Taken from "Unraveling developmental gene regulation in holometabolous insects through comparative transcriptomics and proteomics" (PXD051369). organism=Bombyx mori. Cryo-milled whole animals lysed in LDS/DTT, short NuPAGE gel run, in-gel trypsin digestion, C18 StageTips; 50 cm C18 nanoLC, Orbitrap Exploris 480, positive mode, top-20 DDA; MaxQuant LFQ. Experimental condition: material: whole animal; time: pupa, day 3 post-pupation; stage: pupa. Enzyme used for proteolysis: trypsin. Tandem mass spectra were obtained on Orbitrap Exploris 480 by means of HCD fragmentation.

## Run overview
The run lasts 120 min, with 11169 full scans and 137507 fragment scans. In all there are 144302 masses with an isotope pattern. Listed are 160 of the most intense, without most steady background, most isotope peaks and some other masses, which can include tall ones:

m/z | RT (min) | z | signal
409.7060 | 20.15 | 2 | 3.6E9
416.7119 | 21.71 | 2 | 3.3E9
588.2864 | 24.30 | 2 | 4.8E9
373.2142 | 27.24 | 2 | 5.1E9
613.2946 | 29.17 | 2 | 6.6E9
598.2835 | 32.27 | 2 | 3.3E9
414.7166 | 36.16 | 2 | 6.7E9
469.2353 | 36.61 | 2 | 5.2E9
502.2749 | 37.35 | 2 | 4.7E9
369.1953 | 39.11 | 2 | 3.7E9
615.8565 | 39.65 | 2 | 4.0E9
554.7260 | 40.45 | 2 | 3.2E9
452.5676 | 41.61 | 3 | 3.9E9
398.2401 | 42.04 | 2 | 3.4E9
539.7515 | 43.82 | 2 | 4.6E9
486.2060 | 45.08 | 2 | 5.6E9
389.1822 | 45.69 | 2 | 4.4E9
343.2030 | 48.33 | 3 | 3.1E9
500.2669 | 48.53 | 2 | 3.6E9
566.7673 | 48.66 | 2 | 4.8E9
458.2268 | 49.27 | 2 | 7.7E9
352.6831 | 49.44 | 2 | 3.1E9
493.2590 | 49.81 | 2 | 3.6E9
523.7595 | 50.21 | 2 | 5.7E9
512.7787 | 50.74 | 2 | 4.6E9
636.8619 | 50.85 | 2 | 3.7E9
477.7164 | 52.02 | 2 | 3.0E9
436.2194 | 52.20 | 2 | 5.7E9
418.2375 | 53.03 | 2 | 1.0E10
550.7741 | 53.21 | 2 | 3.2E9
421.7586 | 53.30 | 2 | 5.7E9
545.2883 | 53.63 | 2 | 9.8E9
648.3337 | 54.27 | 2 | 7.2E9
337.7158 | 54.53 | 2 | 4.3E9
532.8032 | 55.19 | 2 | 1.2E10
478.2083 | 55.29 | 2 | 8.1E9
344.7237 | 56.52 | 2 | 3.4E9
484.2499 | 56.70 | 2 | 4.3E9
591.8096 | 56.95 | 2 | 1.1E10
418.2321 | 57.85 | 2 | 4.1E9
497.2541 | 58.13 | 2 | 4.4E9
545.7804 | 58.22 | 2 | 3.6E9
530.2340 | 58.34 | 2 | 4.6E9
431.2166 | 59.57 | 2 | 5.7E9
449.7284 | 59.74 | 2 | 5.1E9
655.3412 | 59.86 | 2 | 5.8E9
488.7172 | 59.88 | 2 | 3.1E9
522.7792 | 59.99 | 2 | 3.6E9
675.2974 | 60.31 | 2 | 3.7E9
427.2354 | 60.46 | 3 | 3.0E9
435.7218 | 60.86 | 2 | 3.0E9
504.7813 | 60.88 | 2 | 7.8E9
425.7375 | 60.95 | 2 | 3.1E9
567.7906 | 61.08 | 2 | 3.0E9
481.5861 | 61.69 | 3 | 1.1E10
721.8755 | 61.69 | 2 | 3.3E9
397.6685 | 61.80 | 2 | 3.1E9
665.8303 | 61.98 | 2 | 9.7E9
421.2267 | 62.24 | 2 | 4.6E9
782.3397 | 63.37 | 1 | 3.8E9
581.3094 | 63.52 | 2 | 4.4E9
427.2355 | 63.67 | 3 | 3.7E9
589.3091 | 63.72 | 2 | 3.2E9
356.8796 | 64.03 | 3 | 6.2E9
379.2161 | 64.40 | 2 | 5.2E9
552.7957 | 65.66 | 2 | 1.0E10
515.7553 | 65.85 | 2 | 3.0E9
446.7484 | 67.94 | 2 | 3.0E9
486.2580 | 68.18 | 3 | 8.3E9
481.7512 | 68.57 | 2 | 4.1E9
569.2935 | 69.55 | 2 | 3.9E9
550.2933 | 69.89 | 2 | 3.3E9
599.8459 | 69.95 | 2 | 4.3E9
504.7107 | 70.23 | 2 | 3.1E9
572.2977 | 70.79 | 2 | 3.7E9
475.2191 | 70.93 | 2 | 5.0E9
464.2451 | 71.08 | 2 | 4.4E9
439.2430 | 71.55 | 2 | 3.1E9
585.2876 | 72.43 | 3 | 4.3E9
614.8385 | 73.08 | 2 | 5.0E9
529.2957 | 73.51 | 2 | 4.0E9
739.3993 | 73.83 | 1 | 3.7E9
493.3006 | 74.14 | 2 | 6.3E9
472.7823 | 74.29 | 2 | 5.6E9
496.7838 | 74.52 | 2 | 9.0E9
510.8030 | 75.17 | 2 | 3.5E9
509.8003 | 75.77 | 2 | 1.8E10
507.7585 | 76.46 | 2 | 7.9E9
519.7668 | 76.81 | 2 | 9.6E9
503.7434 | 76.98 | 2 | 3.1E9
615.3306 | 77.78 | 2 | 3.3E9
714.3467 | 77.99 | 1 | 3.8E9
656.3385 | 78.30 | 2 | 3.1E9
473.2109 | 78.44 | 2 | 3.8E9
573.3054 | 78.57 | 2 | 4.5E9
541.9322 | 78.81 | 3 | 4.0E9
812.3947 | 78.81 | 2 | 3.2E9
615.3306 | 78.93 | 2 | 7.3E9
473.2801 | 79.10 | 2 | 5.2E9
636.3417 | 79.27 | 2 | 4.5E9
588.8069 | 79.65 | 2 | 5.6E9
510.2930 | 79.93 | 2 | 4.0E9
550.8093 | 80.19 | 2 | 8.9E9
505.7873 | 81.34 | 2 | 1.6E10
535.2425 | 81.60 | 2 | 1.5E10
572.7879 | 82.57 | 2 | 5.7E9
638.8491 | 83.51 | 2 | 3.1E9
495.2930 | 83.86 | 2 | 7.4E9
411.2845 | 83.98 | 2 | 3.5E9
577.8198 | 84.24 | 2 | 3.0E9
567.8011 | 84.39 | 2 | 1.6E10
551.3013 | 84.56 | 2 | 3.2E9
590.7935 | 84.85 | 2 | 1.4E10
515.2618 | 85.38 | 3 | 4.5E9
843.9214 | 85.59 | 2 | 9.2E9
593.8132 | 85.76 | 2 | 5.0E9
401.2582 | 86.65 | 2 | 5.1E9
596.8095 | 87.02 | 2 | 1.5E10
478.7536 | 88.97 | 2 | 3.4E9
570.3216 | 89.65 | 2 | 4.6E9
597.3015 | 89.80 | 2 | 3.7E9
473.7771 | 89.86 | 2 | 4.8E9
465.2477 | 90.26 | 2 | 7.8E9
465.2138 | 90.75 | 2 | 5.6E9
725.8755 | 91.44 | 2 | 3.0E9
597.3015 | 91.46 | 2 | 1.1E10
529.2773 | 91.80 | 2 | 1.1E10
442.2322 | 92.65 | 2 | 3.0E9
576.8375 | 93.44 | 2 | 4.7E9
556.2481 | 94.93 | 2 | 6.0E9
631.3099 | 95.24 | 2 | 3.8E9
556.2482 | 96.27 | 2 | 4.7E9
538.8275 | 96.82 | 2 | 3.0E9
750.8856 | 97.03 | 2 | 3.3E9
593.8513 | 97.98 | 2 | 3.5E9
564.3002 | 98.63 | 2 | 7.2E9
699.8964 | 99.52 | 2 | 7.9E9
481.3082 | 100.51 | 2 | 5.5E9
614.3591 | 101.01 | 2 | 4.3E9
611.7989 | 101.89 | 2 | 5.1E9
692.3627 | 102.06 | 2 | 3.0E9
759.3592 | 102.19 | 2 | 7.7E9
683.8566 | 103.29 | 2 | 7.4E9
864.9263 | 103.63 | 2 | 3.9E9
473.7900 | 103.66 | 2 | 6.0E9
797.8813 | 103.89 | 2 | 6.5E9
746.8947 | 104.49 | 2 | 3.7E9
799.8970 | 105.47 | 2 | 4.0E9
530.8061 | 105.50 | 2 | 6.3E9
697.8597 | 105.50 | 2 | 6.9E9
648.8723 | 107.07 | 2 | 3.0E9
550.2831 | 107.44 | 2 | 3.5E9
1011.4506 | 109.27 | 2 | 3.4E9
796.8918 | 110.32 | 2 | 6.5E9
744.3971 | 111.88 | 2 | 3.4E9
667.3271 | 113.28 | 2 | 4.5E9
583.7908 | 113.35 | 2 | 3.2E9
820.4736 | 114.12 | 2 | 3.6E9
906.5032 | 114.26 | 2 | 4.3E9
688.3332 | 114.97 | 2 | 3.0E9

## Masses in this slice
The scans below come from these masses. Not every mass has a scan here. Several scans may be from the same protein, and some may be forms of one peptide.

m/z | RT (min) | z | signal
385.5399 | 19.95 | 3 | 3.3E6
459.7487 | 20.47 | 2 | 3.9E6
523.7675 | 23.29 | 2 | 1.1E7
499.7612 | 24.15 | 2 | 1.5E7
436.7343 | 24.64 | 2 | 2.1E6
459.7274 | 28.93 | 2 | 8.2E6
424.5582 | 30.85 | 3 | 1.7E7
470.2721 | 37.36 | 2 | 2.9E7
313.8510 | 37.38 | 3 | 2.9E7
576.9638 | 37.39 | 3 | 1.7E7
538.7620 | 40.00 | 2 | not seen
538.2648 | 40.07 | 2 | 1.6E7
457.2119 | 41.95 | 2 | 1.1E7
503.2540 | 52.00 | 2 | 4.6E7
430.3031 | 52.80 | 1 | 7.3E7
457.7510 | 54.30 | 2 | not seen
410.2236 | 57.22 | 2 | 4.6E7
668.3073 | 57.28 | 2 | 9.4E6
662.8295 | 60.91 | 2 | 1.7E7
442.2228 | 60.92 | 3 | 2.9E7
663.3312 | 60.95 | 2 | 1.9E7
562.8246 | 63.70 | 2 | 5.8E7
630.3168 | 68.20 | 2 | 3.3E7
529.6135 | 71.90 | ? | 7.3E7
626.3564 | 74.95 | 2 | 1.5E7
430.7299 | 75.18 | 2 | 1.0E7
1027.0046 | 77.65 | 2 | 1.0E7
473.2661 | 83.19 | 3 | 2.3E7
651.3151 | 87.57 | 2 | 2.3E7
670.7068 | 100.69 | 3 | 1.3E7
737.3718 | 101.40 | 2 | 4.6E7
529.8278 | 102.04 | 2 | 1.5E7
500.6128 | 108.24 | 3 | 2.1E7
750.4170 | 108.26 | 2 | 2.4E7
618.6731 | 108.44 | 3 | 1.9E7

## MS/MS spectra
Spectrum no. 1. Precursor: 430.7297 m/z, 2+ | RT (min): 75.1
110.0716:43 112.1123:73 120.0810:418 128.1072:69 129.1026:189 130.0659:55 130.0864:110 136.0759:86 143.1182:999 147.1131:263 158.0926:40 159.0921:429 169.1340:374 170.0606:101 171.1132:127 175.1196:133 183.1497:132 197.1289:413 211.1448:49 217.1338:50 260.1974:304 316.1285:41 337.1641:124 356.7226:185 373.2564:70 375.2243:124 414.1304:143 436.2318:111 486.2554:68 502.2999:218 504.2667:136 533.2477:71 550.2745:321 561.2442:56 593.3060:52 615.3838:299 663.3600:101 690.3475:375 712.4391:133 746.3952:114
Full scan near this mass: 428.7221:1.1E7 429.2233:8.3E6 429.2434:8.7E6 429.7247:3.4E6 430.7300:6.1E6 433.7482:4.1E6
Plausible peptides: {"GLWEDLK": 0.90}
From: Karst (A0A8R2M7B4)
Annotation:
  143.1182 a2
  159.0921 Imm-W
  690.3475 y5
  260.1974 y2
  147.1131 y1
  129.1026 y1-H2O
  504.2667 y4
  171.1132 b2
  375.2243 y3
  337.1641 y5-NH3^2
  130.0864 y1-NH3
  486.2554 y4-H2O
  316.1285 int WE

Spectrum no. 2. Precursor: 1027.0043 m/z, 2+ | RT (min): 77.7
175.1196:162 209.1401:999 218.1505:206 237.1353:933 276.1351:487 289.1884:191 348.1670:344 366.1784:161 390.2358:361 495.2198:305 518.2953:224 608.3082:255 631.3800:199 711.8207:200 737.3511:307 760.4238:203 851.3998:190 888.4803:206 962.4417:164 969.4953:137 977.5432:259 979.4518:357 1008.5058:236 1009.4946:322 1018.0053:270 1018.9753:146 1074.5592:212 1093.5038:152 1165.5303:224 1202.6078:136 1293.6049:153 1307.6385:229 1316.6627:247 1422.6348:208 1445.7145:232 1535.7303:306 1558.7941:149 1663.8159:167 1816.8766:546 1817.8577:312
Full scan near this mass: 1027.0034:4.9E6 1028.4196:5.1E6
Plausible peptides: {"HVEELENQWQELQTAAK": 0.99}
From: Karst (A0A8R2M7B4)
Annotation:
  209.1401 a2
  237.1353 b2
  1816.8766 y15
  390.2358 y4
  979.4518 b8
  348.1670 b3-H2O
  1817.8577 b15-H2O
  737.3511 b6
  1535.7303 b12
  495.2198 b4
  1018.0053 precursor-H2O^2
  608.3082 b5
  1316.6627 y11
  1445.7145 y12
  1165.5303 b9
  518.2953 y5
  1074.5592 y9
  1422.6348 b11
  888.4803 y8
  218.1505 y2
  760.4238 y7
  711.8207 b11^2
  631.3800 y6
  289.1884 y3
  851.3998 b7
  366.1784 b3
  1558.7941 y13

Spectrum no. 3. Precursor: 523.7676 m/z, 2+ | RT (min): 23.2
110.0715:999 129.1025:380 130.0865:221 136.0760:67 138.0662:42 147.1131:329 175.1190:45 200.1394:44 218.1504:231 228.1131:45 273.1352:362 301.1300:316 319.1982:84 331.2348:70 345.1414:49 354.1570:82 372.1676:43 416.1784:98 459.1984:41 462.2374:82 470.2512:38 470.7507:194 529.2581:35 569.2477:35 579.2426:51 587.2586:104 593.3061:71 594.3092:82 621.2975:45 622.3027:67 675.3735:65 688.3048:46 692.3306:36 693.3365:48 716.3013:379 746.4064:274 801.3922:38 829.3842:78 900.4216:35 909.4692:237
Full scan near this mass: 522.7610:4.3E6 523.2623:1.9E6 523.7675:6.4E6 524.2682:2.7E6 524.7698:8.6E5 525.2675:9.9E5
Plausible peptides: {"HYASQEIAK": 0.99}
From: Karst (A0A8R2M7B4)
Annotation:
  110.0715 Imm-H
  129.1025 y1-H2O
  716.3013 b6
  273.1352 a2
  147.1131 y1
  301.1300 b2
  746.4064 y7
  909.4692 y8
  218.1504 y2
  130.0865 y1-NH3
  587.2586 b5
  416.1784 int ASQE
  354.1570 b3-H2O
  829.3842 b7
  331.2348 y3
  136.0760 Imm-Y
  675.3735 y6
  345.1414 int SQE
  688.3048 a6
  200.1394 y2-H2O
  372.1676 b3
  459.1984 b4
  801.3922 a7
  900.4216 b8
  569.2477 b5-H2O

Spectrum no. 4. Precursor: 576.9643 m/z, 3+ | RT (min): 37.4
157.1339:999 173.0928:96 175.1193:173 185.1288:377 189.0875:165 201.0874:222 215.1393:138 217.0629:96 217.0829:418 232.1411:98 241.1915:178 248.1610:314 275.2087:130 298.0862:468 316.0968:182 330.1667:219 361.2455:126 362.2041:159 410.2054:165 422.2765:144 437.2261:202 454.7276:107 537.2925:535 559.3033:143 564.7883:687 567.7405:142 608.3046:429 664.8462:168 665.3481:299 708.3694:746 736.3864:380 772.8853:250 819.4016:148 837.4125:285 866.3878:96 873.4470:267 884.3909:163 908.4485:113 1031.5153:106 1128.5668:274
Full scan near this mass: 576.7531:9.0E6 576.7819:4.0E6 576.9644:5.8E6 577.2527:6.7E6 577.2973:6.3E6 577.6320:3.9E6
Plausible peptides: {"ALSELSPSAHAQPAHGR": 0.98}
From: Karst (A0A8R2M7B4)
Annotation:
  157.1339 a2
  564.7883 y11^2
  537.2925 y5
  608.3046 y12^2
  217.0829 int SE
  736.3864 y7
  185.1288 b2
  665.3481 y6
  1128.5668 y11
  873.4470 y8
  772.8853 y15^2
  330.1667 int LSE
  437.2261 y8^2
  175.1193 y1
  664.8462 y13^2
  189.0875 int SE-CO
  1031.5153 y10
  232.1411 y2

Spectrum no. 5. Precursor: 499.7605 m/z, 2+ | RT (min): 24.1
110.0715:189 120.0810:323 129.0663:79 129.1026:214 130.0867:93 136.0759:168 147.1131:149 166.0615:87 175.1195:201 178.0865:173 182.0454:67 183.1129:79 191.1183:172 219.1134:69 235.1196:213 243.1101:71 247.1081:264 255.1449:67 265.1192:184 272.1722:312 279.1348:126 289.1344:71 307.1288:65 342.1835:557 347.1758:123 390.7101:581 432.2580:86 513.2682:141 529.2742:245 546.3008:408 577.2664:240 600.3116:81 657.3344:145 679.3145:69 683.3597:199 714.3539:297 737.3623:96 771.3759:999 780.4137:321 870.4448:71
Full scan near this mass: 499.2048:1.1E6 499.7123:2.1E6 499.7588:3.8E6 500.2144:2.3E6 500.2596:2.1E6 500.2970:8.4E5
Plausible peptides: {"GAVGGGAGAEPR": 0.90}
From: Karst (A0A8R2M7B4)
Annotation:
  771.3759 y9
  272.1722 y2
  714.3539 y8
  529.2742 y5
  175.1195 y1
  657.3344 y7
  600.3116 y6
  129.0663 b2
  243.1101 int GGGA
  870.4448 y10
  255.1449 y2-NH3

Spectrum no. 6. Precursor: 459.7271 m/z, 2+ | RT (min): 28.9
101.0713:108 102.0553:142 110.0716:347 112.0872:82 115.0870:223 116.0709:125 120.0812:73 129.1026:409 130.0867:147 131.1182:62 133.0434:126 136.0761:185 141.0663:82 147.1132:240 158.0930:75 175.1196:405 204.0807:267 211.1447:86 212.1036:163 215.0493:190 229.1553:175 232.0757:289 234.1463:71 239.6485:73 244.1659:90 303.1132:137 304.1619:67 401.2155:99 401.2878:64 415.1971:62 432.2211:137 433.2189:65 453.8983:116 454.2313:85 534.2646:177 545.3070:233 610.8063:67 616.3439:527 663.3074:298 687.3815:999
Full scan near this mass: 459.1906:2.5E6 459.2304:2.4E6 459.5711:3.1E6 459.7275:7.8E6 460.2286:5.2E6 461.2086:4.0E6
Plausible peptides: {"AC(+57.02)AALQER": 0.99}
From: Karst (A0A8R2M7B4)
Annotation:
  687.3815 y6
  616.3439 y5
  175.1196 y1
  232.0757 b2
  204.0807 a2
  545.3070 y4
  102.0553 Imm-E
  432.2211 y3
  303.1132 b3
  133.0434 Imm-C(cam)
  101.0713 Imm-Q
  112.0872 Imm-R-NH3
  158.0930 y1-NH3
  304.1619 y2
  415.1971 y3-NH3

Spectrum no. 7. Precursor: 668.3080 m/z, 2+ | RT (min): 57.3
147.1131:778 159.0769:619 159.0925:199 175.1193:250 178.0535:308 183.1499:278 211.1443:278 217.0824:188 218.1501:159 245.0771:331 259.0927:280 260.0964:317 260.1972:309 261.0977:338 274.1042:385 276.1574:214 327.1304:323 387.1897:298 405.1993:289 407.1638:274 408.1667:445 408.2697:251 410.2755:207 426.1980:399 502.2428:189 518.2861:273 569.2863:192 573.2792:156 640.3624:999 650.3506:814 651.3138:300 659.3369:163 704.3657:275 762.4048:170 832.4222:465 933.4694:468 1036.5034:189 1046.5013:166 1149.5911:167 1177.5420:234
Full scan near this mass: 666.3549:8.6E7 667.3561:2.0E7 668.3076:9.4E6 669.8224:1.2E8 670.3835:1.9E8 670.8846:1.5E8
Plausible peptides: {"SADETGAWIEEK": 0.99}
From: Karst (A0A8R2M7B4)
Annotation:
  147.1131 y1
  159.0769 b2
  933.4694 y8
  832.4222 y7
  274.1042 b3
  387.1897 y3-H2O
  405.1993 y3
  704.3657 y5
  518.2861 y4
  1177.5420 y10
  276.1574 y2
  159.0925 Imm-W

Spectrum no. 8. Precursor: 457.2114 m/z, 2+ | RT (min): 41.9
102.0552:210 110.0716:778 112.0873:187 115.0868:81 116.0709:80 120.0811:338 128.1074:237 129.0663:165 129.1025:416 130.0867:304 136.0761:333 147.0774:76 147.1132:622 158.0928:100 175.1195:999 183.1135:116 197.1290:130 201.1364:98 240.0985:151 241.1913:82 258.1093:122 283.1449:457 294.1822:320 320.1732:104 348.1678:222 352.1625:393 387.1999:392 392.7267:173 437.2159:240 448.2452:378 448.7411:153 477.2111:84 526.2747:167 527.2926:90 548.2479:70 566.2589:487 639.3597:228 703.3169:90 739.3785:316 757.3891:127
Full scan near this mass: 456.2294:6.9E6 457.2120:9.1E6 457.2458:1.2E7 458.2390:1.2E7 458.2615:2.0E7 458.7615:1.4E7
Plausible peptides: {"(-17.03)-QVHEFDR": 0.98}
From: Karst (A0A8R2M7B4)
Annotation:
  175.1195 y1
  110.0716 Imm-H
  566.2589 y4
  352.1625 y5^2
  120.0811 Imm-F
  437.2159 y3
  348.1678 b3
  102.0552 Imm-E
  112.0873 Imm-R-NH3
  183.1135 a2
  320.1732 a3
  158.0928 y1-NH3
  703.3169 y5
  477.2111 b4
  548.2479 y4-H2O

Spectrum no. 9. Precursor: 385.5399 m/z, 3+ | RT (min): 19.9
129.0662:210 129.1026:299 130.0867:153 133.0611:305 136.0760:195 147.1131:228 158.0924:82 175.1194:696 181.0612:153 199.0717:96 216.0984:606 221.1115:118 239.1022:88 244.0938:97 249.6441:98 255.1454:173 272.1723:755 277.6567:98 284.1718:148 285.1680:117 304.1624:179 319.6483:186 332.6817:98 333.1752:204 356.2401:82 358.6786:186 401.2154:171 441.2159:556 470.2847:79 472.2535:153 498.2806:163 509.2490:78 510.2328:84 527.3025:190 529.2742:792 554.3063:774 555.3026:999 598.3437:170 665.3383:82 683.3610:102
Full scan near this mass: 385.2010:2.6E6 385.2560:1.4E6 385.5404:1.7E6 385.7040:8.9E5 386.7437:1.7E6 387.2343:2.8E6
Against scan 5, this peptide measures about 156.09 Da heavier. Shared peaks include that scan's y1, y2 and y5.
Plausible peptides: {"RGAVGGGAGAEPR": 0.99}
From: Karst (A0A8R2M7B4)
Annotation:
  555.3026 b7
  529.2742 y5
  272.1723 y2
  175.1194 y1
  129.0662 int GA
  333.1752 b9-H2O^2
  255.1454 y2-NH3
  401.2154 y3
  498.2806 b6
  472.2535 y4
  285.1680 b3
  683.3610 b9
  249.6441 b6^2
  158.0924 y1-NH3
  470.2847 a6

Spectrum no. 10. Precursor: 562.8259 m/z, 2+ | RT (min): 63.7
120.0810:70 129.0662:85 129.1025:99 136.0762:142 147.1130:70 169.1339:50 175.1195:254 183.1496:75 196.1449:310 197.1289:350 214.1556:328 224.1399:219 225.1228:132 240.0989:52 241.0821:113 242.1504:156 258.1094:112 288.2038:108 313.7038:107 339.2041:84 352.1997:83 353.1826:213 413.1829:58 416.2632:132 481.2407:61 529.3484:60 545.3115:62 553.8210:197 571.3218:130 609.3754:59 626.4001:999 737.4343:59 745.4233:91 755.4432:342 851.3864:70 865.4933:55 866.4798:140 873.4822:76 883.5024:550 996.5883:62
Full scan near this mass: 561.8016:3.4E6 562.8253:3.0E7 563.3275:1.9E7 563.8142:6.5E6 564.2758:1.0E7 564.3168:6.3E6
Plausible peptides: {"QLQEPIQIR": 0.99}
From: Karst (A0A8R2M7B4)
Annotation:
  626.4001 y5
  883.5024 y7
  755.4432 y6
  214.1556 a2
  175.1195 y1
  224.1399 b2-H2O
  353.1826 b3-NH3
  553.8210 precursor-H2O^2
  242.1504 b2
  866.4798 y7-NH3
  225.1228 b2-NH3
  416.2632 y3
  258.1094 int QE
  288.2038 y2
  313.7038 y5^2
  339.2041 int PIQ
  352.1997 b3-H2O
  996.5883 y8
  481.2407 b4-H2O
  529.3484 y4
  737.4343 y6-H2O
  609.3754 y5-NH3
  865.4933 y7-H2O
  240.0989 int QE-H2O

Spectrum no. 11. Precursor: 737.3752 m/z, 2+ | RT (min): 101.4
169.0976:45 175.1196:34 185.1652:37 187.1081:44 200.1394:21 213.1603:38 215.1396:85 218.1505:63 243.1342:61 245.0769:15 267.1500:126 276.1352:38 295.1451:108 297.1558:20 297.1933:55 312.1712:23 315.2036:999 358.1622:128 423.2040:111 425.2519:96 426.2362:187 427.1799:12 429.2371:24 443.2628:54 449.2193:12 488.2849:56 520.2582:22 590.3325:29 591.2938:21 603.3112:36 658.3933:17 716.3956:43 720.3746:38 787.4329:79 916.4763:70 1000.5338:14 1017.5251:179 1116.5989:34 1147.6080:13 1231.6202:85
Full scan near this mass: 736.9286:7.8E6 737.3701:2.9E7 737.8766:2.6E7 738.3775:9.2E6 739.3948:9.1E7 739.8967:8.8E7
Plausible peptides: {"LEDVTEALDALER": 0.99}
From: Karst (A0A8R2M7B4)
Annotation:
  1017.5251 y9
  358.1622 b3
  215.1396 a2
  1231.6202 y11
  787.4329 y7
  916.4763 y8
  243.1342 b2
  488.2849 y4
  716.3956 y6
  603.3112 y5
  1116.5989 y10
  175.1196 y1

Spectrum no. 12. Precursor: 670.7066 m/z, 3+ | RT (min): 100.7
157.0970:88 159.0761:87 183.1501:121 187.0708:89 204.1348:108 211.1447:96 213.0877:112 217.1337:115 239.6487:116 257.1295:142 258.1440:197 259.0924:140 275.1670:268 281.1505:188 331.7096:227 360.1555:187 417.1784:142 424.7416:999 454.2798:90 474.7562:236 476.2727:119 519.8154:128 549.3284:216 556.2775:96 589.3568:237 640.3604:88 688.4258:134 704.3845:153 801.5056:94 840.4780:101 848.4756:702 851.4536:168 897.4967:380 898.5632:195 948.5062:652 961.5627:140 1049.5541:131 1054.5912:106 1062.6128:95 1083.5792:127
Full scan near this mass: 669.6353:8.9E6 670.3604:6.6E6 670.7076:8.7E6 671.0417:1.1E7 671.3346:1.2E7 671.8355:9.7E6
Plausible peptides: {"RLHAALADLTPFDLTLDK": 0.99}
From: Karst (A0A8R2M7B4)
Annotation:
  424.7416 b8^2
  848.4756 b8
  948.5062 y8
  275.1670 b5^2
  589.3568 y5
  474.7562 y8^2
  331.7096 b6^2
  549.3284 b5
  360.1555 int PFD
  851.4536 y7
  704.3845 y6
  961.5627 b9
  1049.5541 y9
  476.2727 y4
  239.6487 b4^2
  1062.6128 b10
  187.0708 int AD
  159.0761 int AD-CO

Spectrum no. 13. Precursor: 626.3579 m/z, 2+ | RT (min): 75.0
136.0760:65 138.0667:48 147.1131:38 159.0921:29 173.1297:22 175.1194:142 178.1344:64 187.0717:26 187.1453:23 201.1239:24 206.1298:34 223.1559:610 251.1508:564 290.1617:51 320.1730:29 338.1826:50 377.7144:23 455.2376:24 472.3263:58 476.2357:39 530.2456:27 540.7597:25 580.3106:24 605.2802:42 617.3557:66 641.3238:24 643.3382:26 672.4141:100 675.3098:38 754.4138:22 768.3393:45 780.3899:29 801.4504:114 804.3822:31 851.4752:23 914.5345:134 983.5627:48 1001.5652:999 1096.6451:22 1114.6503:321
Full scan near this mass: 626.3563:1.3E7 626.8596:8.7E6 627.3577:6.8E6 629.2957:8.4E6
Plausible peptides: {"HLSLEAELIAR": 0.99}
From: Karst (A0A8R2M7B4)
Annotation:
  1001.5652 y9
  223.1559 a2
  251.1508 b2
  1114.6503 y10
  175.1194 y1
  914.5345 y8
  801.4504 y7
  617.3557 precursor-H2O^2
  472.3263 y4
  338.1826 b3
  983.5627 y9-H2O
  780.3899 b7
  320.1730 b3-H2O
  201.1239 int LS
  580.3106 b5
  1096.6451 y10-H2O
  173.1297 int LS-CO

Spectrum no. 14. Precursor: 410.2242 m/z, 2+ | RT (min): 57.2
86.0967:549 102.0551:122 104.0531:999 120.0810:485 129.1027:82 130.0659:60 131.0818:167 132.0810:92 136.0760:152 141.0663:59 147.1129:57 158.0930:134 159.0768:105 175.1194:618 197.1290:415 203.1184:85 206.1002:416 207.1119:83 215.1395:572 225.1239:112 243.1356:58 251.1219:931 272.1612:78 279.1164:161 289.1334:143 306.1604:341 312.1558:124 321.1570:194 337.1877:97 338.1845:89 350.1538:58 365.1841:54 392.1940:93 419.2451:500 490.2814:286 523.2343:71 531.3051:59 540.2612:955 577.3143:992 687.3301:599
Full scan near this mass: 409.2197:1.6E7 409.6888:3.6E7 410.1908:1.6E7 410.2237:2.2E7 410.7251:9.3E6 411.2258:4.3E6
Plausible peptides: {"ELSALMR": 0.95}
From: Karst (A0A8R2M7B4)
Annotation:
  104.0531 Imm-M
  577.3143 y5
  175.1194 y1
  215.1395 a2
  86.0967 Imm-L/I
  419.2451 y3
  306.1604 y2
  490.2814 y4
  131.0818 int SA-CO
  289.1334 y2-NH3
  158.0930 y1-NH3
  312.1558 b3-H2O
  102.0551 a1
  225.1239 b2-H2O
  159.0768 int SA
  337.1877 y6-NH3^2
  272.1612 int LSA
  141.0663 int SA-H2O
  243.1356 b2

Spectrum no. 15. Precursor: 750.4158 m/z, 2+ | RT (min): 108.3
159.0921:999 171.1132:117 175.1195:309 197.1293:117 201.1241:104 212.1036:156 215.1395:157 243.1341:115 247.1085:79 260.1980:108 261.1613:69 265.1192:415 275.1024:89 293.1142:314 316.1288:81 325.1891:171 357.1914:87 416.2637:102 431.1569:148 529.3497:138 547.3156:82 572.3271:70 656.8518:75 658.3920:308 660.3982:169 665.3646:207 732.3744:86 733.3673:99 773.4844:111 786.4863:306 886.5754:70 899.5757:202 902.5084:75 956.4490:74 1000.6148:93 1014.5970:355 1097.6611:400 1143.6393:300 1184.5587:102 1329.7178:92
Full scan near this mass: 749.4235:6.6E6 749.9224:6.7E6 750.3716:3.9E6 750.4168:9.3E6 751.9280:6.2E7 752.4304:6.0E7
Relative to scan 1, the neutral mass is about 639.37 Da heavier. Recurring here: that scan's b2. Moved by the same mass: that scan's y1 to 786.4863 (y7 here), y2 to 899.5757 (y8 here), y3 to 1014.5970 (y9 here), y4 to 1143.6393 (y10 here), y5 to 1329.7178 (y11 here).
Plausible peptides: {"GLWEDLKELAVAR": 0.99}
From: Karst (A0A8R2M7B4)
Annotation:
  159.0921 Imm-W
  1014.5970 y9
  175.1195 y1
  658.3920 y6
  786.4863 y7
  1143.6393 y10
  665.3646 y11^2
  899.5757 y8
  215.1395 int EL-CO
  431.1569 int WED
  529.3497 y5
  171.1132 b2
  243.1341 int EL
  416.2637 y4
  1329.7178 y11
  357.1914 b3
  316.1288 int WE
  656.8518 y11-NH3^2
  572.3271 y10^2

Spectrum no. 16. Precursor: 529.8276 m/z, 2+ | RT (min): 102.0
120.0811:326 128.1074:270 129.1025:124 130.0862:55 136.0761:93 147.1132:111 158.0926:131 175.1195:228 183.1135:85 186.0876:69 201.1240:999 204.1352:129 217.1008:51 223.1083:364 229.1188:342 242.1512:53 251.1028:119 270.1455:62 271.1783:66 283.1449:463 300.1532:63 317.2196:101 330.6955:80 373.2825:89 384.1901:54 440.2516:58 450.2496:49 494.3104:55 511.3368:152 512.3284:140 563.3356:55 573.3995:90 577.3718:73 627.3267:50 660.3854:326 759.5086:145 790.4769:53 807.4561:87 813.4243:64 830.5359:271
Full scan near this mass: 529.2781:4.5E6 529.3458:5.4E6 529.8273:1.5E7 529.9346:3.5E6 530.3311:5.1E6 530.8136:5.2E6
Plausible peptides: {"DLASVTVLLK": 0.99}
From: Karst (A0A8R2M7B4)
Annotation:
  201.1240 a2
  229.1188 b2
  830.5359 y8
  129.1025 y1-H2O
  147.1132 y1
  573.3995 y5
  373.2825 y3
  300.1532 b3
  130.0862 y1-NH3
Looks chimeric with: SYFPIQFR [z=2] - y1 175.1195, b2 251.1028, y3 450.2496, y4 563.3356, y5 660.3854, y6 807.4561

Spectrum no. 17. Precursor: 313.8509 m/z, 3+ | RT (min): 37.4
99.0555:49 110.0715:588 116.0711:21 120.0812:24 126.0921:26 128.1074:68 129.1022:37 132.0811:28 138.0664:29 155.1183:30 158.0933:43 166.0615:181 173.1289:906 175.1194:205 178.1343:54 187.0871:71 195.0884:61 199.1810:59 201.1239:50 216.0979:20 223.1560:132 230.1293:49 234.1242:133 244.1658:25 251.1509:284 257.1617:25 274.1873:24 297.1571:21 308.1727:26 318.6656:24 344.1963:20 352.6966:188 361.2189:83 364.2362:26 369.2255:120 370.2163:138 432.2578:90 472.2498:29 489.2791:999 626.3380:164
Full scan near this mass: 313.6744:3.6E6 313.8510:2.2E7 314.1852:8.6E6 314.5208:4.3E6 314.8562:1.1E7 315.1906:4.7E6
Plausible peptides: {"SLLHGASVR": 0.99}
From: Karst (A0A8R2M7B4)
Annotation:
  489.2791 y5
  173.1289 a2
  110.0715 Imm-H
  251.1509 int LH
  175.1194 y1
  626.3380 y6
  370.2163 y7^2
  223.1560 int LH-CO
  432.2578 y4
  361.2189 y3
  195.0884 int HG
  201.1239 b2
  158.0933 y1-NH3
  472.2498 y5-NH3
  308.1727 precursor-NH3^3
  364.2362 int LLH
  257.1617 y2-NH3
  274.1873 y2
  216.0979 int GAS
  344.1963 y3-NH3

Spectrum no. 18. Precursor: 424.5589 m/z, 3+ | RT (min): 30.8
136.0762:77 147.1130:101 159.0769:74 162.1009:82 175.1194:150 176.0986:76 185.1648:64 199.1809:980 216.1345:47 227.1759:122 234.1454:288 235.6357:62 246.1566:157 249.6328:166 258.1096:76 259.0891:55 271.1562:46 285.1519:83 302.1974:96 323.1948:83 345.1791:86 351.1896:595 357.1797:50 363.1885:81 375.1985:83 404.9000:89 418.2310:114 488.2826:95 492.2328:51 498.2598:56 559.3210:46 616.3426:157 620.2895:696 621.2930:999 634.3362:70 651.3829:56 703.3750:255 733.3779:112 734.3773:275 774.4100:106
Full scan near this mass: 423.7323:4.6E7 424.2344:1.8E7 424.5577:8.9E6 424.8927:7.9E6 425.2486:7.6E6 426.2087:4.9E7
Plausible peptides: {"RGHFASGALEAR": 0.99}
From: Karst (A0A8R2M7B4)
Annotation:
  351.1896 b3
  703.3750 y7
  249.6328 b4^2
  246.1566 y2
  616.3426 y6
  175.1194 y1
  774.4100 y8
  488.2826 y4
  375.1985 y3
  323.1948 a3
  285.1519 b5^2
  176.0986 b3^2
  498.2598 b4
  357.1797 b7^2
  559.3210 y5
  271.1562 y5-H2O^2

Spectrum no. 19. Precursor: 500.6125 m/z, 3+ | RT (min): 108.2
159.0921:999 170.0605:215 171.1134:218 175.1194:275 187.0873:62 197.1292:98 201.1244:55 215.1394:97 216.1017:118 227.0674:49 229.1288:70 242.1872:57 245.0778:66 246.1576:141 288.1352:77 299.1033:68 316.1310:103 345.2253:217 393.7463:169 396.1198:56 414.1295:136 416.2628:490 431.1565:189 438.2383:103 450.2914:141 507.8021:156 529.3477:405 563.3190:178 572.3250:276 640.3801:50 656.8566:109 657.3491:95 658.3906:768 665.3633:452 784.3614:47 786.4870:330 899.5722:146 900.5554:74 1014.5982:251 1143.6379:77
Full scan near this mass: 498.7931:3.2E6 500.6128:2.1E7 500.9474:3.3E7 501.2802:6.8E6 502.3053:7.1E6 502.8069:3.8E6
Same neutral mass as scan 15, at another charge and at about the same time. The peaks in common include that scan's y5, y6, y7, y8, y9, y10, y10^2 and y11^2.
Plausible peptides: {"GLWEDLKELAVAR": 0.99}
From: Karst (A0A8R2M7B4)
Annotation:
  159.0921 Imm-W
  658.3906 y6
  416.2628 y4
  665.3633 y11^2
  529.3477 y5
  786.4870 y7
  572.3250 y10^2
  175.1194 y1
  1014.5982 y9
  171.1134 b2
  345.2253 y3
  431.1565 int WED
  563.3190 y10-H2O^2
  393.7463 y7^2
  507.8021 y9^2
  899.5722 y8
  450.2914 y8^2
  246.1576 y2
  656.8566 y11-NH3^2
  316.1310 int WE
  1143.6379 y10
  288.1352 int WE-CO
  229.1288 y2-NH3
  245.0778 int ED
  242.1872 int LK
  640.3801 y6-H2O
  227.0674 int ED-H2O

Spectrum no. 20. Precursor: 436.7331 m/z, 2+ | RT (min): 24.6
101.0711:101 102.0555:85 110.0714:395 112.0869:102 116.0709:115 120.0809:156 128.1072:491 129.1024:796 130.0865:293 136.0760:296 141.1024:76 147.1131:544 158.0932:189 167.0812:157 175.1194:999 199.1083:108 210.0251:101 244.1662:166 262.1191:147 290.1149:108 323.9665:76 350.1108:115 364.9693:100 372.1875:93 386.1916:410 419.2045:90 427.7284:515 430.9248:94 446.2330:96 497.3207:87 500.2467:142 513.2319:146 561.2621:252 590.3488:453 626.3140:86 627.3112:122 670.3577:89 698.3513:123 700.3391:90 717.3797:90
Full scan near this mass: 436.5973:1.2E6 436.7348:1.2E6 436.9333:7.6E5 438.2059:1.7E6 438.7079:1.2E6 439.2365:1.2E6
Plausible peptides: {"(+42.01)-LRDEAAR": 0.55, "none of these": 0.45}
From: Karst (A0A8R2M7B4), if the peptide is right
Annotation:
  175.1194 y1
  427.7284 precursor-H2O^2
  128.1072 a1
  561.2621 y5
  158.0932 y1-NH3
  698.3513 b6
  627.3112 b5
  112.0869 Imm-R-NH3
  446.2330 y4
  700.3391 y6-NH3
  670.3577 a6
  102.0555 Imm-E

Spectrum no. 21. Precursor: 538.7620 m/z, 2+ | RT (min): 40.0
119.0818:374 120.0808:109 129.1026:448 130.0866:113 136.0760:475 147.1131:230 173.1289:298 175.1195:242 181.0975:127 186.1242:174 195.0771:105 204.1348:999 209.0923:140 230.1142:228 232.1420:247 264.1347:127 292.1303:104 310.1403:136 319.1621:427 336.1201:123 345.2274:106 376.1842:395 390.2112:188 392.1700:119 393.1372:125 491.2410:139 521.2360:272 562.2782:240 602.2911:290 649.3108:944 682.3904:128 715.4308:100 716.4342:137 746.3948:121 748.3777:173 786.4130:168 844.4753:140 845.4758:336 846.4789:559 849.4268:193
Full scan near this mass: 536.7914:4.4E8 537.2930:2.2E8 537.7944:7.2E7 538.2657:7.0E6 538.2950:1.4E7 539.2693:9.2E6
Plausible peptides: {"EPTVSAVC(+57.02)GR selected as M+1": 0.90}
From: Karst (A0A8R2M7B4)
Annotation:
  649.3108 y6
  232.1420 y2
  175.1195 y1
  562.2782 y5
  849.4268 y8
  748.3777 y7
  209.0923 b2-H2O
  491.2410 y4
  310.1403 b3-H2O
  392.1700 y3

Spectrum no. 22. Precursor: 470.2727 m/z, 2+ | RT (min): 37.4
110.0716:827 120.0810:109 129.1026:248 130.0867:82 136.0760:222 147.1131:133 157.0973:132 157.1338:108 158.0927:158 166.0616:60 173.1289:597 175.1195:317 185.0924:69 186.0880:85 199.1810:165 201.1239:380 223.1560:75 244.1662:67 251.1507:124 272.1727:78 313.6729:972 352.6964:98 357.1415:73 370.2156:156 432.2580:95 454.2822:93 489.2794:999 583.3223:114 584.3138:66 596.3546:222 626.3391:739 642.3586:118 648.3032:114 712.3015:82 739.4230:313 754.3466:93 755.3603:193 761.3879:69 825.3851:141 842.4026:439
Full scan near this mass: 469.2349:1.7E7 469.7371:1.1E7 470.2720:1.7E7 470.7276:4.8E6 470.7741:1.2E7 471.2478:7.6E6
Same neutral mass as scan 17, at another charge and at about the same time. Shared peaks include that scan's b2, y1, y4, y5, y6 and y7^2.
Plausible peptides: {"SLLHGASVR": 0.99}
From: Karst (A0A8R2M7B4)
Annotation:
  489.2794 y5
  313.6729 y6^2
  110.0716 Imm-H
  626.3391 y6
  173.1289 a2
  201.1239 b2
  175.1195 y1
  739.4230 y7
  158.0927 y1-NH3
  370.2156 y7^2
  251.1507 int LH
  432.2580 y4
  223.1560 int LH-CO

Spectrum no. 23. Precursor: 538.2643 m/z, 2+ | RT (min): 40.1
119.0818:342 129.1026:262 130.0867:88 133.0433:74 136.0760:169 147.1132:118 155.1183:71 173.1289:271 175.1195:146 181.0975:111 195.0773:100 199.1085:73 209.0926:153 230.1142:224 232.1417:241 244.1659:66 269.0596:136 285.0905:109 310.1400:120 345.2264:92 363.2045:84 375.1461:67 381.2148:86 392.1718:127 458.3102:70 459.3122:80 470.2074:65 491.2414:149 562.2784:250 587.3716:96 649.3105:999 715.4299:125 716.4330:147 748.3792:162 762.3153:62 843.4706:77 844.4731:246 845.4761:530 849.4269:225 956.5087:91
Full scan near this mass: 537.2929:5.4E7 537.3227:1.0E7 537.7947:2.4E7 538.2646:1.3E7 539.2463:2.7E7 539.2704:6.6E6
Plausible peptides: {"EPTVSAVC(+57.02)GR": 0.99}
From: Karst (A0A8R2M7B4)
Annotation:
  649.3105 y6
  562.2784 y5
  232.1417 y2
  849.4269 y8
  748.3792 y7
  209.0926 b2-H2O
  491.2414 y4
  175.1195 y1
  392.1718 y3
  310.1400 b3-H2O
  133.0433 Imm-C(cam)
  199.1085 a2
  375.1461 y3-NH3

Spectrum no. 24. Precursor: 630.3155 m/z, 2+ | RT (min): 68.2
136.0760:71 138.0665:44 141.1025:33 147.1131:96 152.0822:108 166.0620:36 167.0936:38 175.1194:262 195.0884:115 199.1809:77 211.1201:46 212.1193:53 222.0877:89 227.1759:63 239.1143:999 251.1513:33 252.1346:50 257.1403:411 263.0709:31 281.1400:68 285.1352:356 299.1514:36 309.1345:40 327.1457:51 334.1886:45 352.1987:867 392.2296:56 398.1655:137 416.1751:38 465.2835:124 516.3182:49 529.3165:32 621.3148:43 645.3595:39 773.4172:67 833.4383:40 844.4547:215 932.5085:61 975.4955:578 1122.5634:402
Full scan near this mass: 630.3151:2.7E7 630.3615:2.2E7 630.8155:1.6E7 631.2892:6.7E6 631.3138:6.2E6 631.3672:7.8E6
Plausible peptides: {"HFMAQEILDR": 0.99}
From: Karst (A0A8R2M7B4)
Annotation:
  975.4955 y8
  257.1403 a2
  1122.5634 y9
  285.1352 b2
  175.1194 y1
  844.4547 y7
  398.1655 b3-H2O
  199.1809 int IL-CO
  773.4172 y6
  227.1759 int IL
  516.3182 y4
  621.3148 precursor-H2O^2
  645.3595 y5
  416.1751 b3

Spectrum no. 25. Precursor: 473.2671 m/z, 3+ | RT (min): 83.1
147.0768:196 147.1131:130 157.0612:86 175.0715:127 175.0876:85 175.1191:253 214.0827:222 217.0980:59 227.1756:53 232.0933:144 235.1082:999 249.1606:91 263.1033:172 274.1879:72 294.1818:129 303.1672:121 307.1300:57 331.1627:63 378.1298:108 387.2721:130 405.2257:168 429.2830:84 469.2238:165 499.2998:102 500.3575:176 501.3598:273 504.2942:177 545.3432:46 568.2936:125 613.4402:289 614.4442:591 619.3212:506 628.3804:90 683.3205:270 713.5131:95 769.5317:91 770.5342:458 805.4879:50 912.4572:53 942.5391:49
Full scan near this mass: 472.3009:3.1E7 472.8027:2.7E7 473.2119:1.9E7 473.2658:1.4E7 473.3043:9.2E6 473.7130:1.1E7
Plausible peptides: {"IYAQHLDALVFK": 0.90}
From: Karst (A0A8R2M7B4)
Annotation:
  147.1131 y1
  294.1818 y2
  249.1606 a2
  912.4572 b8
  805.4879 y7
  942.5391 y8
Looks chimeric with: SSGVLLLVR [z=2] - b2 175.0715, y1 175.1191, b3 232.0933, y2 274.1879, b4 331.1627, y3 387.2721, y4 500.3575, y5 613.4402, y7 769.5317

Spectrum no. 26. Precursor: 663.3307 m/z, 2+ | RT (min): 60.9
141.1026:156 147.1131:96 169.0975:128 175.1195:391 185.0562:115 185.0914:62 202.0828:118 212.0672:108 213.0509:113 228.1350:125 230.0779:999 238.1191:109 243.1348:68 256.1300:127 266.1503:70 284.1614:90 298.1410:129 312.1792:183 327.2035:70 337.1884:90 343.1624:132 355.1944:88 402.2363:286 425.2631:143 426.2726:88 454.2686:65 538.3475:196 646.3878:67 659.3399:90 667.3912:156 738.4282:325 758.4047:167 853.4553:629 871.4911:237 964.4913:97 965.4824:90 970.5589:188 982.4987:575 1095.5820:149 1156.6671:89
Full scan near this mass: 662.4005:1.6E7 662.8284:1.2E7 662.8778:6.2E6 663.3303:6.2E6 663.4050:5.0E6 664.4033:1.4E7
Plausible peptides: {"DNLEDAELLHR selected as M+1": 0.99}
From: Karst (A0A8R2M7B4)
Annotation:
  230.0779 b2
  853.4553 y7
  982.4987 y8
  175.1195 y1
  738.4282 y6
  538.3475 y4
  312.1792 y2
  667.3912 y5
  1095.5820 y9
  425.2631 y3
  343.1624 b3
  228.1350 int NL
  202.0828 a2
  213.0509 b2-NH3
  212.0672 b2-H2O
  964.4913 y8-H2O
  243.1348 int LE

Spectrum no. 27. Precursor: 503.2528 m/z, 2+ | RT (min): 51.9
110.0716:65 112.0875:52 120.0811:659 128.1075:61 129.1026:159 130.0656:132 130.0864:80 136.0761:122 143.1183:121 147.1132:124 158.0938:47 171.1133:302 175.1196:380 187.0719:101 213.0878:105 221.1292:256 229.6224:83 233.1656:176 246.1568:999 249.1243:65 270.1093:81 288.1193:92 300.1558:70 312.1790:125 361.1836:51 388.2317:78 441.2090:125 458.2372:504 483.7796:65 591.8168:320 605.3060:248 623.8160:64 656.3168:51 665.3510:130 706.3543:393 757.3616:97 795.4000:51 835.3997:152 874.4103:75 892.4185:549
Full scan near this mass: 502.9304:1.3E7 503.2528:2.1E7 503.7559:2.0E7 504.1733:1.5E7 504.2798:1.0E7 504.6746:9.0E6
Plausible peptides: {"LGETFPDAR": 0.99}
From: Karst (A0A8R2M7B4)
Annotation:
  246.1568 y2
  120.0811 Imm-F
  892.4185 y8
  458.2372 y4
  706.3543 y6
  175.1196 y1
  171.1133 b2
  221.1292 int TF-CO
  605.3060 y5
  835.3997 y7
  441.2090 y4-NH3
  143.1183 a2
  213.0878 int PD
  187.0719 int GE
  288.1193 int GET
  229.6224 y4^2
  270.1093 int GET-H2O
  874.4103 y8-H2O
  300.1558 b3
  249.1243 int TF
  112.0875 Imm-R-NH3
  361.1836 y3
  158.0938 y1-NH3

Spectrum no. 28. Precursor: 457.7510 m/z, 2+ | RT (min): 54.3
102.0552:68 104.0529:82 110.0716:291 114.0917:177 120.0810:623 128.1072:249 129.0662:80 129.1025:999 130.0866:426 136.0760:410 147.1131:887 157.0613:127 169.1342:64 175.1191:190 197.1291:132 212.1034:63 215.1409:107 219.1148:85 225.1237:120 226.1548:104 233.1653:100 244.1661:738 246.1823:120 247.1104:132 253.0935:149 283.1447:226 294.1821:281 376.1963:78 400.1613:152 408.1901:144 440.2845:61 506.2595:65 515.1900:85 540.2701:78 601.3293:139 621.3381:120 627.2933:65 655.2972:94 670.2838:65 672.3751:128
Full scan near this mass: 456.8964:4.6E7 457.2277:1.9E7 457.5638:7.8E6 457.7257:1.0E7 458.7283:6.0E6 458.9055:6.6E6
Plausible peptides: {"(+42.01)-VTAPELSR": 0.40, "none of these": 0.60}
From: Karst (A0A8R2M7B4), if the peptide is right
Annotation:
  175.1191 y1
  114.0917 a1
  601.3293 y5
  672.3751 y6
  225.1237 b2-H2O
  215.1409 a2
  540.2701 b5
  102.0552 Imm-E

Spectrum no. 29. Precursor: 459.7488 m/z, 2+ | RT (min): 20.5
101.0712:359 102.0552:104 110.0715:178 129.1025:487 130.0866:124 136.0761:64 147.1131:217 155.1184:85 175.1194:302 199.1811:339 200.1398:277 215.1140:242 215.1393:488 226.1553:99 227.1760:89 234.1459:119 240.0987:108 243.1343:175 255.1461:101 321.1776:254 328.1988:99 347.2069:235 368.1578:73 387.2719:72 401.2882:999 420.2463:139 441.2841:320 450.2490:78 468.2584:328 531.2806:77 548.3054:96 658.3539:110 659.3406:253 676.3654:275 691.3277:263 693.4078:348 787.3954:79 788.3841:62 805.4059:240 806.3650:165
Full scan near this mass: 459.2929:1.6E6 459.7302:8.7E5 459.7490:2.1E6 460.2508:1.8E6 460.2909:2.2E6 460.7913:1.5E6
Plausible peptides: {"LEQQVSSK": 0.99}
From: Karst (A0A8R2M7B4)
Annotation:
  215.1393 a2
  129.1025 y1-H2O
  101.0712 Imm-Q
  676.3654 y6
  321.1776 y3
  659.3406 y6-NH3
  805.4059 y7
  147.1131 y1
  243.1343 b2
  420.2463 y4
  130.0866 y1-NH3
  234.1459 y2
  658.3539 y6-H2O
  102.0552 Imm-E
  548.3054 y5
  787.3954 y7-H2O
  531.2806 y5-NH3
  788.3841 y7-NH3

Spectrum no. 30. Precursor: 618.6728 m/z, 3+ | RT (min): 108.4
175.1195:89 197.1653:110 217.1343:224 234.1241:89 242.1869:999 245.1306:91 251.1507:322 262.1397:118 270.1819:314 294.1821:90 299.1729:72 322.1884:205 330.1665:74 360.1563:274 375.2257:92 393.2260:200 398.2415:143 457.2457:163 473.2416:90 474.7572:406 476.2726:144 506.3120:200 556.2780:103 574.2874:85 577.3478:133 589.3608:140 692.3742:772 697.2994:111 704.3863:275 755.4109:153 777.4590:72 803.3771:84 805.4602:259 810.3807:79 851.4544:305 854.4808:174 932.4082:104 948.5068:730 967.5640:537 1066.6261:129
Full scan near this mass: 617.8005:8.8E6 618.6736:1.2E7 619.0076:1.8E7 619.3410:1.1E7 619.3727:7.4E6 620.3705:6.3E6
Against scan 12, the neutral mass is about 156.10 Da lighter. Recurring here: that scan's y4, y5, y6, y7, y8 and y8^2. Moved by the same mass: that scan's b5 to 393.2260 (b4 here), b8 to 692.3742 (b7 here), b9 to 805.4602 (b8 here).
Plausible peptides: {"LHAALADLTPFDLTLDK": 0.99}
From: Karst (A0A8R2M7B4)
Annotation:
  692.3742 b7
  948.5068 y8
  474.7572 y8^2
  251.1507 b2
  851.4544 y7
  704.3863 y6
  360.1563 int PFD
  805.4602 b8
  217.1343 int PF-CO
  322.1884 b3
  393.2260 b4
  506.3120 b5
  476.2726 y4
  589.3608 y5
  577.3478 b6
  262.1397 y2
  375.2257 y3
  245.1306 int PF
  473.2416 int PFDL
  574.2874 int PFDLT
  330.1665 int DLT

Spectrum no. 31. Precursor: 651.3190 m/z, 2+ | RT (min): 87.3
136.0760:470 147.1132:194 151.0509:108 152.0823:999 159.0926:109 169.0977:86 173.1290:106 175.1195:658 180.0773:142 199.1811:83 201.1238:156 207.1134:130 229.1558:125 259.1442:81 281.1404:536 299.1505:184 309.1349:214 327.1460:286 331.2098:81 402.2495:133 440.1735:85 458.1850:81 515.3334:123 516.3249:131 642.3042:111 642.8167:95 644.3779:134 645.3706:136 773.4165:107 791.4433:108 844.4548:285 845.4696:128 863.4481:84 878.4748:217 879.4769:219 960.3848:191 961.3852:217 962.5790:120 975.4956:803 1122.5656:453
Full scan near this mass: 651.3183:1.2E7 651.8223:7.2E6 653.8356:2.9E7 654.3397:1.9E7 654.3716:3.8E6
Against scan 24, the neutral mass is about 42.01 Da heavier. The peaks in common include scan 24's y1, y6, y7, y8 and y9. Moved by the same mass: that scan's b2 to 327.1460, b3 to 458.1850.
Plausible peptides: {"(+42.01)-HFMAQEILDR": 0.90}
From: Karst (A0A8R2M7B4)
Annotation:
  152.0823 a1
  975.4956 y8
  175.1195 y1
  1122.5656 y9
  327.1460 b2
  844.4548 y7
  309.1349 b2-H2O
  299.1505 a2
  180.0773 b1
  773.4165 y6
  440.1735 b3-H2O
  458.1850 b3

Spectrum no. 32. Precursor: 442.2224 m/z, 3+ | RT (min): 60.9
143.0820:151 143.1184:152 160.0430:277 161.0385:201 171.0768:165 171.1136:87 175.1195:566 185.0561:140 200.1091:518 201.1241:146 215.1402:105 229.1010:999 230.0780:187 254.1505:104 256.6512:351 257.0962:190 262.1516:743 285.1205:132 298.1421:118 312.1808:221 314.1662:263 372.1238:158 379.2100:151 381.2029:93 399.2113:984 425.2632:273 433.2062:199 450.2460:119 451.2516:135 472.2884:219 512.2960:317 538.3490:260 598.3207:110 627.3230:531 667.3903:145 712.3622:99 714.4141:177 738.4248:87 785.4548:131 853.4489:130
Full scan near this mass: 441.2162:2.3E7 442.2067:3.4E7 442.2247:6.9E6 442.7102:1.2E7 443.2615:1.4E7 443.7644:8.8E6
Plausible peptides: {"DNLEDAELLHR": 0.99}
From: Karst (A0A8R2M7B4)
Annotation:
  175.1195 y1
  425.2632 y3
  538.3490 y4
  312.1808 y2
  230.0780 b2
  667.3903 y5
  853.4489 y7
  738.4248 y6

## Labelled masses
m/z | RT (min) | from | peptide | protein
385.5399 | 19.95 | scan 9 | RGAVGGGAGAEPR | Karst (A0A8R2M7B4)
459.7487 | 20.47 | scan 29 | LEQQVSSK | Karst (A0A8R2M7B4)
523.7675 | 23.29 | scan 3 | HYASQEIAK | Karst (A0A8R2M7B4)
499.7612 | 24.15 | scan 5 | GAVGGGAGAEPR | Karst (A0A8R2M7B4)
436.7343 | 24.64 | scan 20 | (+42.01)-LRDEAAR (uncertain) | Karst (A0A8R2M7B4), if the peptide is right
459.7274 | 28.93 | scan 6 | AC(+57.02)AALQER | Karst (A0A8R2M7B4)
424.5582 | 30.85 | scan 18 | RGHFASGALEAR | Karst (A0A8R2M7B4)
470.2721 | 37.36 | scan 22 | SLLHGASVR | Karst (A0A8R2M7B4)
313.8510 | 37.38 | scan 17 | SLLHGASVR | Karst (A0A8R2M7B4)
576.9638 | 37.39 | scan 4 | ALSELSPSAHAQPAHGR | Karst (A0A8R2M7B4)
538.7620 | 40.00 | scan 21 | EPTVSAVC(+57.02)GR selected as M+1 | Karst (A0A8R2M7B4)
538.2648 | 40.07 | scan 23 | EPTVSAVC(+57.02)GR | Karst (A0A8R2M7B4)
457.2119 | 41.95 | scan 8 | (-17.03)-QVHEFDR | Karst (A0A8R2M7B4)
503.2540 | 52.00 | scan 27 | LGETFPDAR | Karst (A0A8R2M7B4)
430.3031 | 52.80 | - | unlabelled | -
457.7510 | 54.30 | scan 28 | (+42.01)-VTAPELSR (only a guess) | Karst (A0A8R2M7B4), if the peptide is right
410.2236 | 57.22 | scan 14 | ELSALMR | Karst (A0A8R2M7B4)
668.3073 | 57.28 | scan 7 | SADETGAWIEEK | Karst (A0A8R2M7B4)
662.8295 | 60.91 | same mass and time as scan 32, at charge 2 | DNLEDAELLHR | Karst (A0A8R2M7B4)
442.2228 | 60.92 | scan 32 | DNLEDAELLHR | Karst (A0A8R2M7B4)
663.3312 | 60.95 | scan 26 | DNLEDAELLHR selected as M+1 | Karst (A0A8R2M7B4)
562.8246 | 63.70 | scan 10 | QLQEPIQIR | Karst (A0A8R2M7B4)
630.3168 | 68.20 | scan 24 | HFMAQEILDR | Karst (A0A8R2M7B4)
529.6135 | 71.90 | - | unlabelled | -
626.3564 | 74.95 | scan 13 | HLSLEAELIAR | Karst (A0A8R2M7B4)
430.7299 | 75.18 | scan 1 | GLWEDLK | Karst (A0A8R2M7B4)
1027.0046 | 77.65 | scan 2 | HVEELENQWQELQTAAK | Karst (A0A8R2M7B4)
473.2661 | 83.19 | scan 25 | IYAQHLDALVFK | Karst (A0A8R2M7B4)
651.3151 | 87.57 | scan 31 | (+42.01)-HFMAQEILDR | Karst (A0A8R2M7B4)
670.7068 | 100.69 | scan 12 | RLHAALADLTPFDLTLDK | Karst (A0A8R2M7B4)
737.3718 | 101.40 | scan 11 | LEDVTEALDALER | Karst (A0A8R2M7B4)
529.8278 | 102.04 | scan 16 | DLASVTVLLK | Karst (A0A8R2M7B4)
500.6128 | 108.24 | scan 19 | GLWEDLKELAVAR | Karst (A0A8R2M7B4)
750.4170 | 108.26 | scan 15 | GLWEDLKELAVAR | Karst (A0A8R2M7B4)
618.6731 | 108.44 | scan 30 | LHAALADLTPFDLTLDK | Karst (A0A8R2M7B4)

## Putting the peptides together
- Scans 1, 2, 3, 4, 5, 6, 7, 8, 9, 10, 11, 12, 13, 14, 15, 16, 17, 18, 19, 21, 22, 23, 24, 25, 26, 27, 29, 30, 31 and 32: 25 peptides of Karst (A0A8R2M7B4). These scans cover residues 2860-2885, 2926-2935, 2940-2947, 2966-2975, 2985-2993, 2995-3005, 3043-3063, 3070-3081, 3084-3099, 3127-3139, 3150-3167, 3171-3178, 3301-3313, 3322-3340, 3343-3359, 3385-3393, 3400-3412 and 3526-3537 of its 4123 residues. Scans 20 and 28 may belong here too.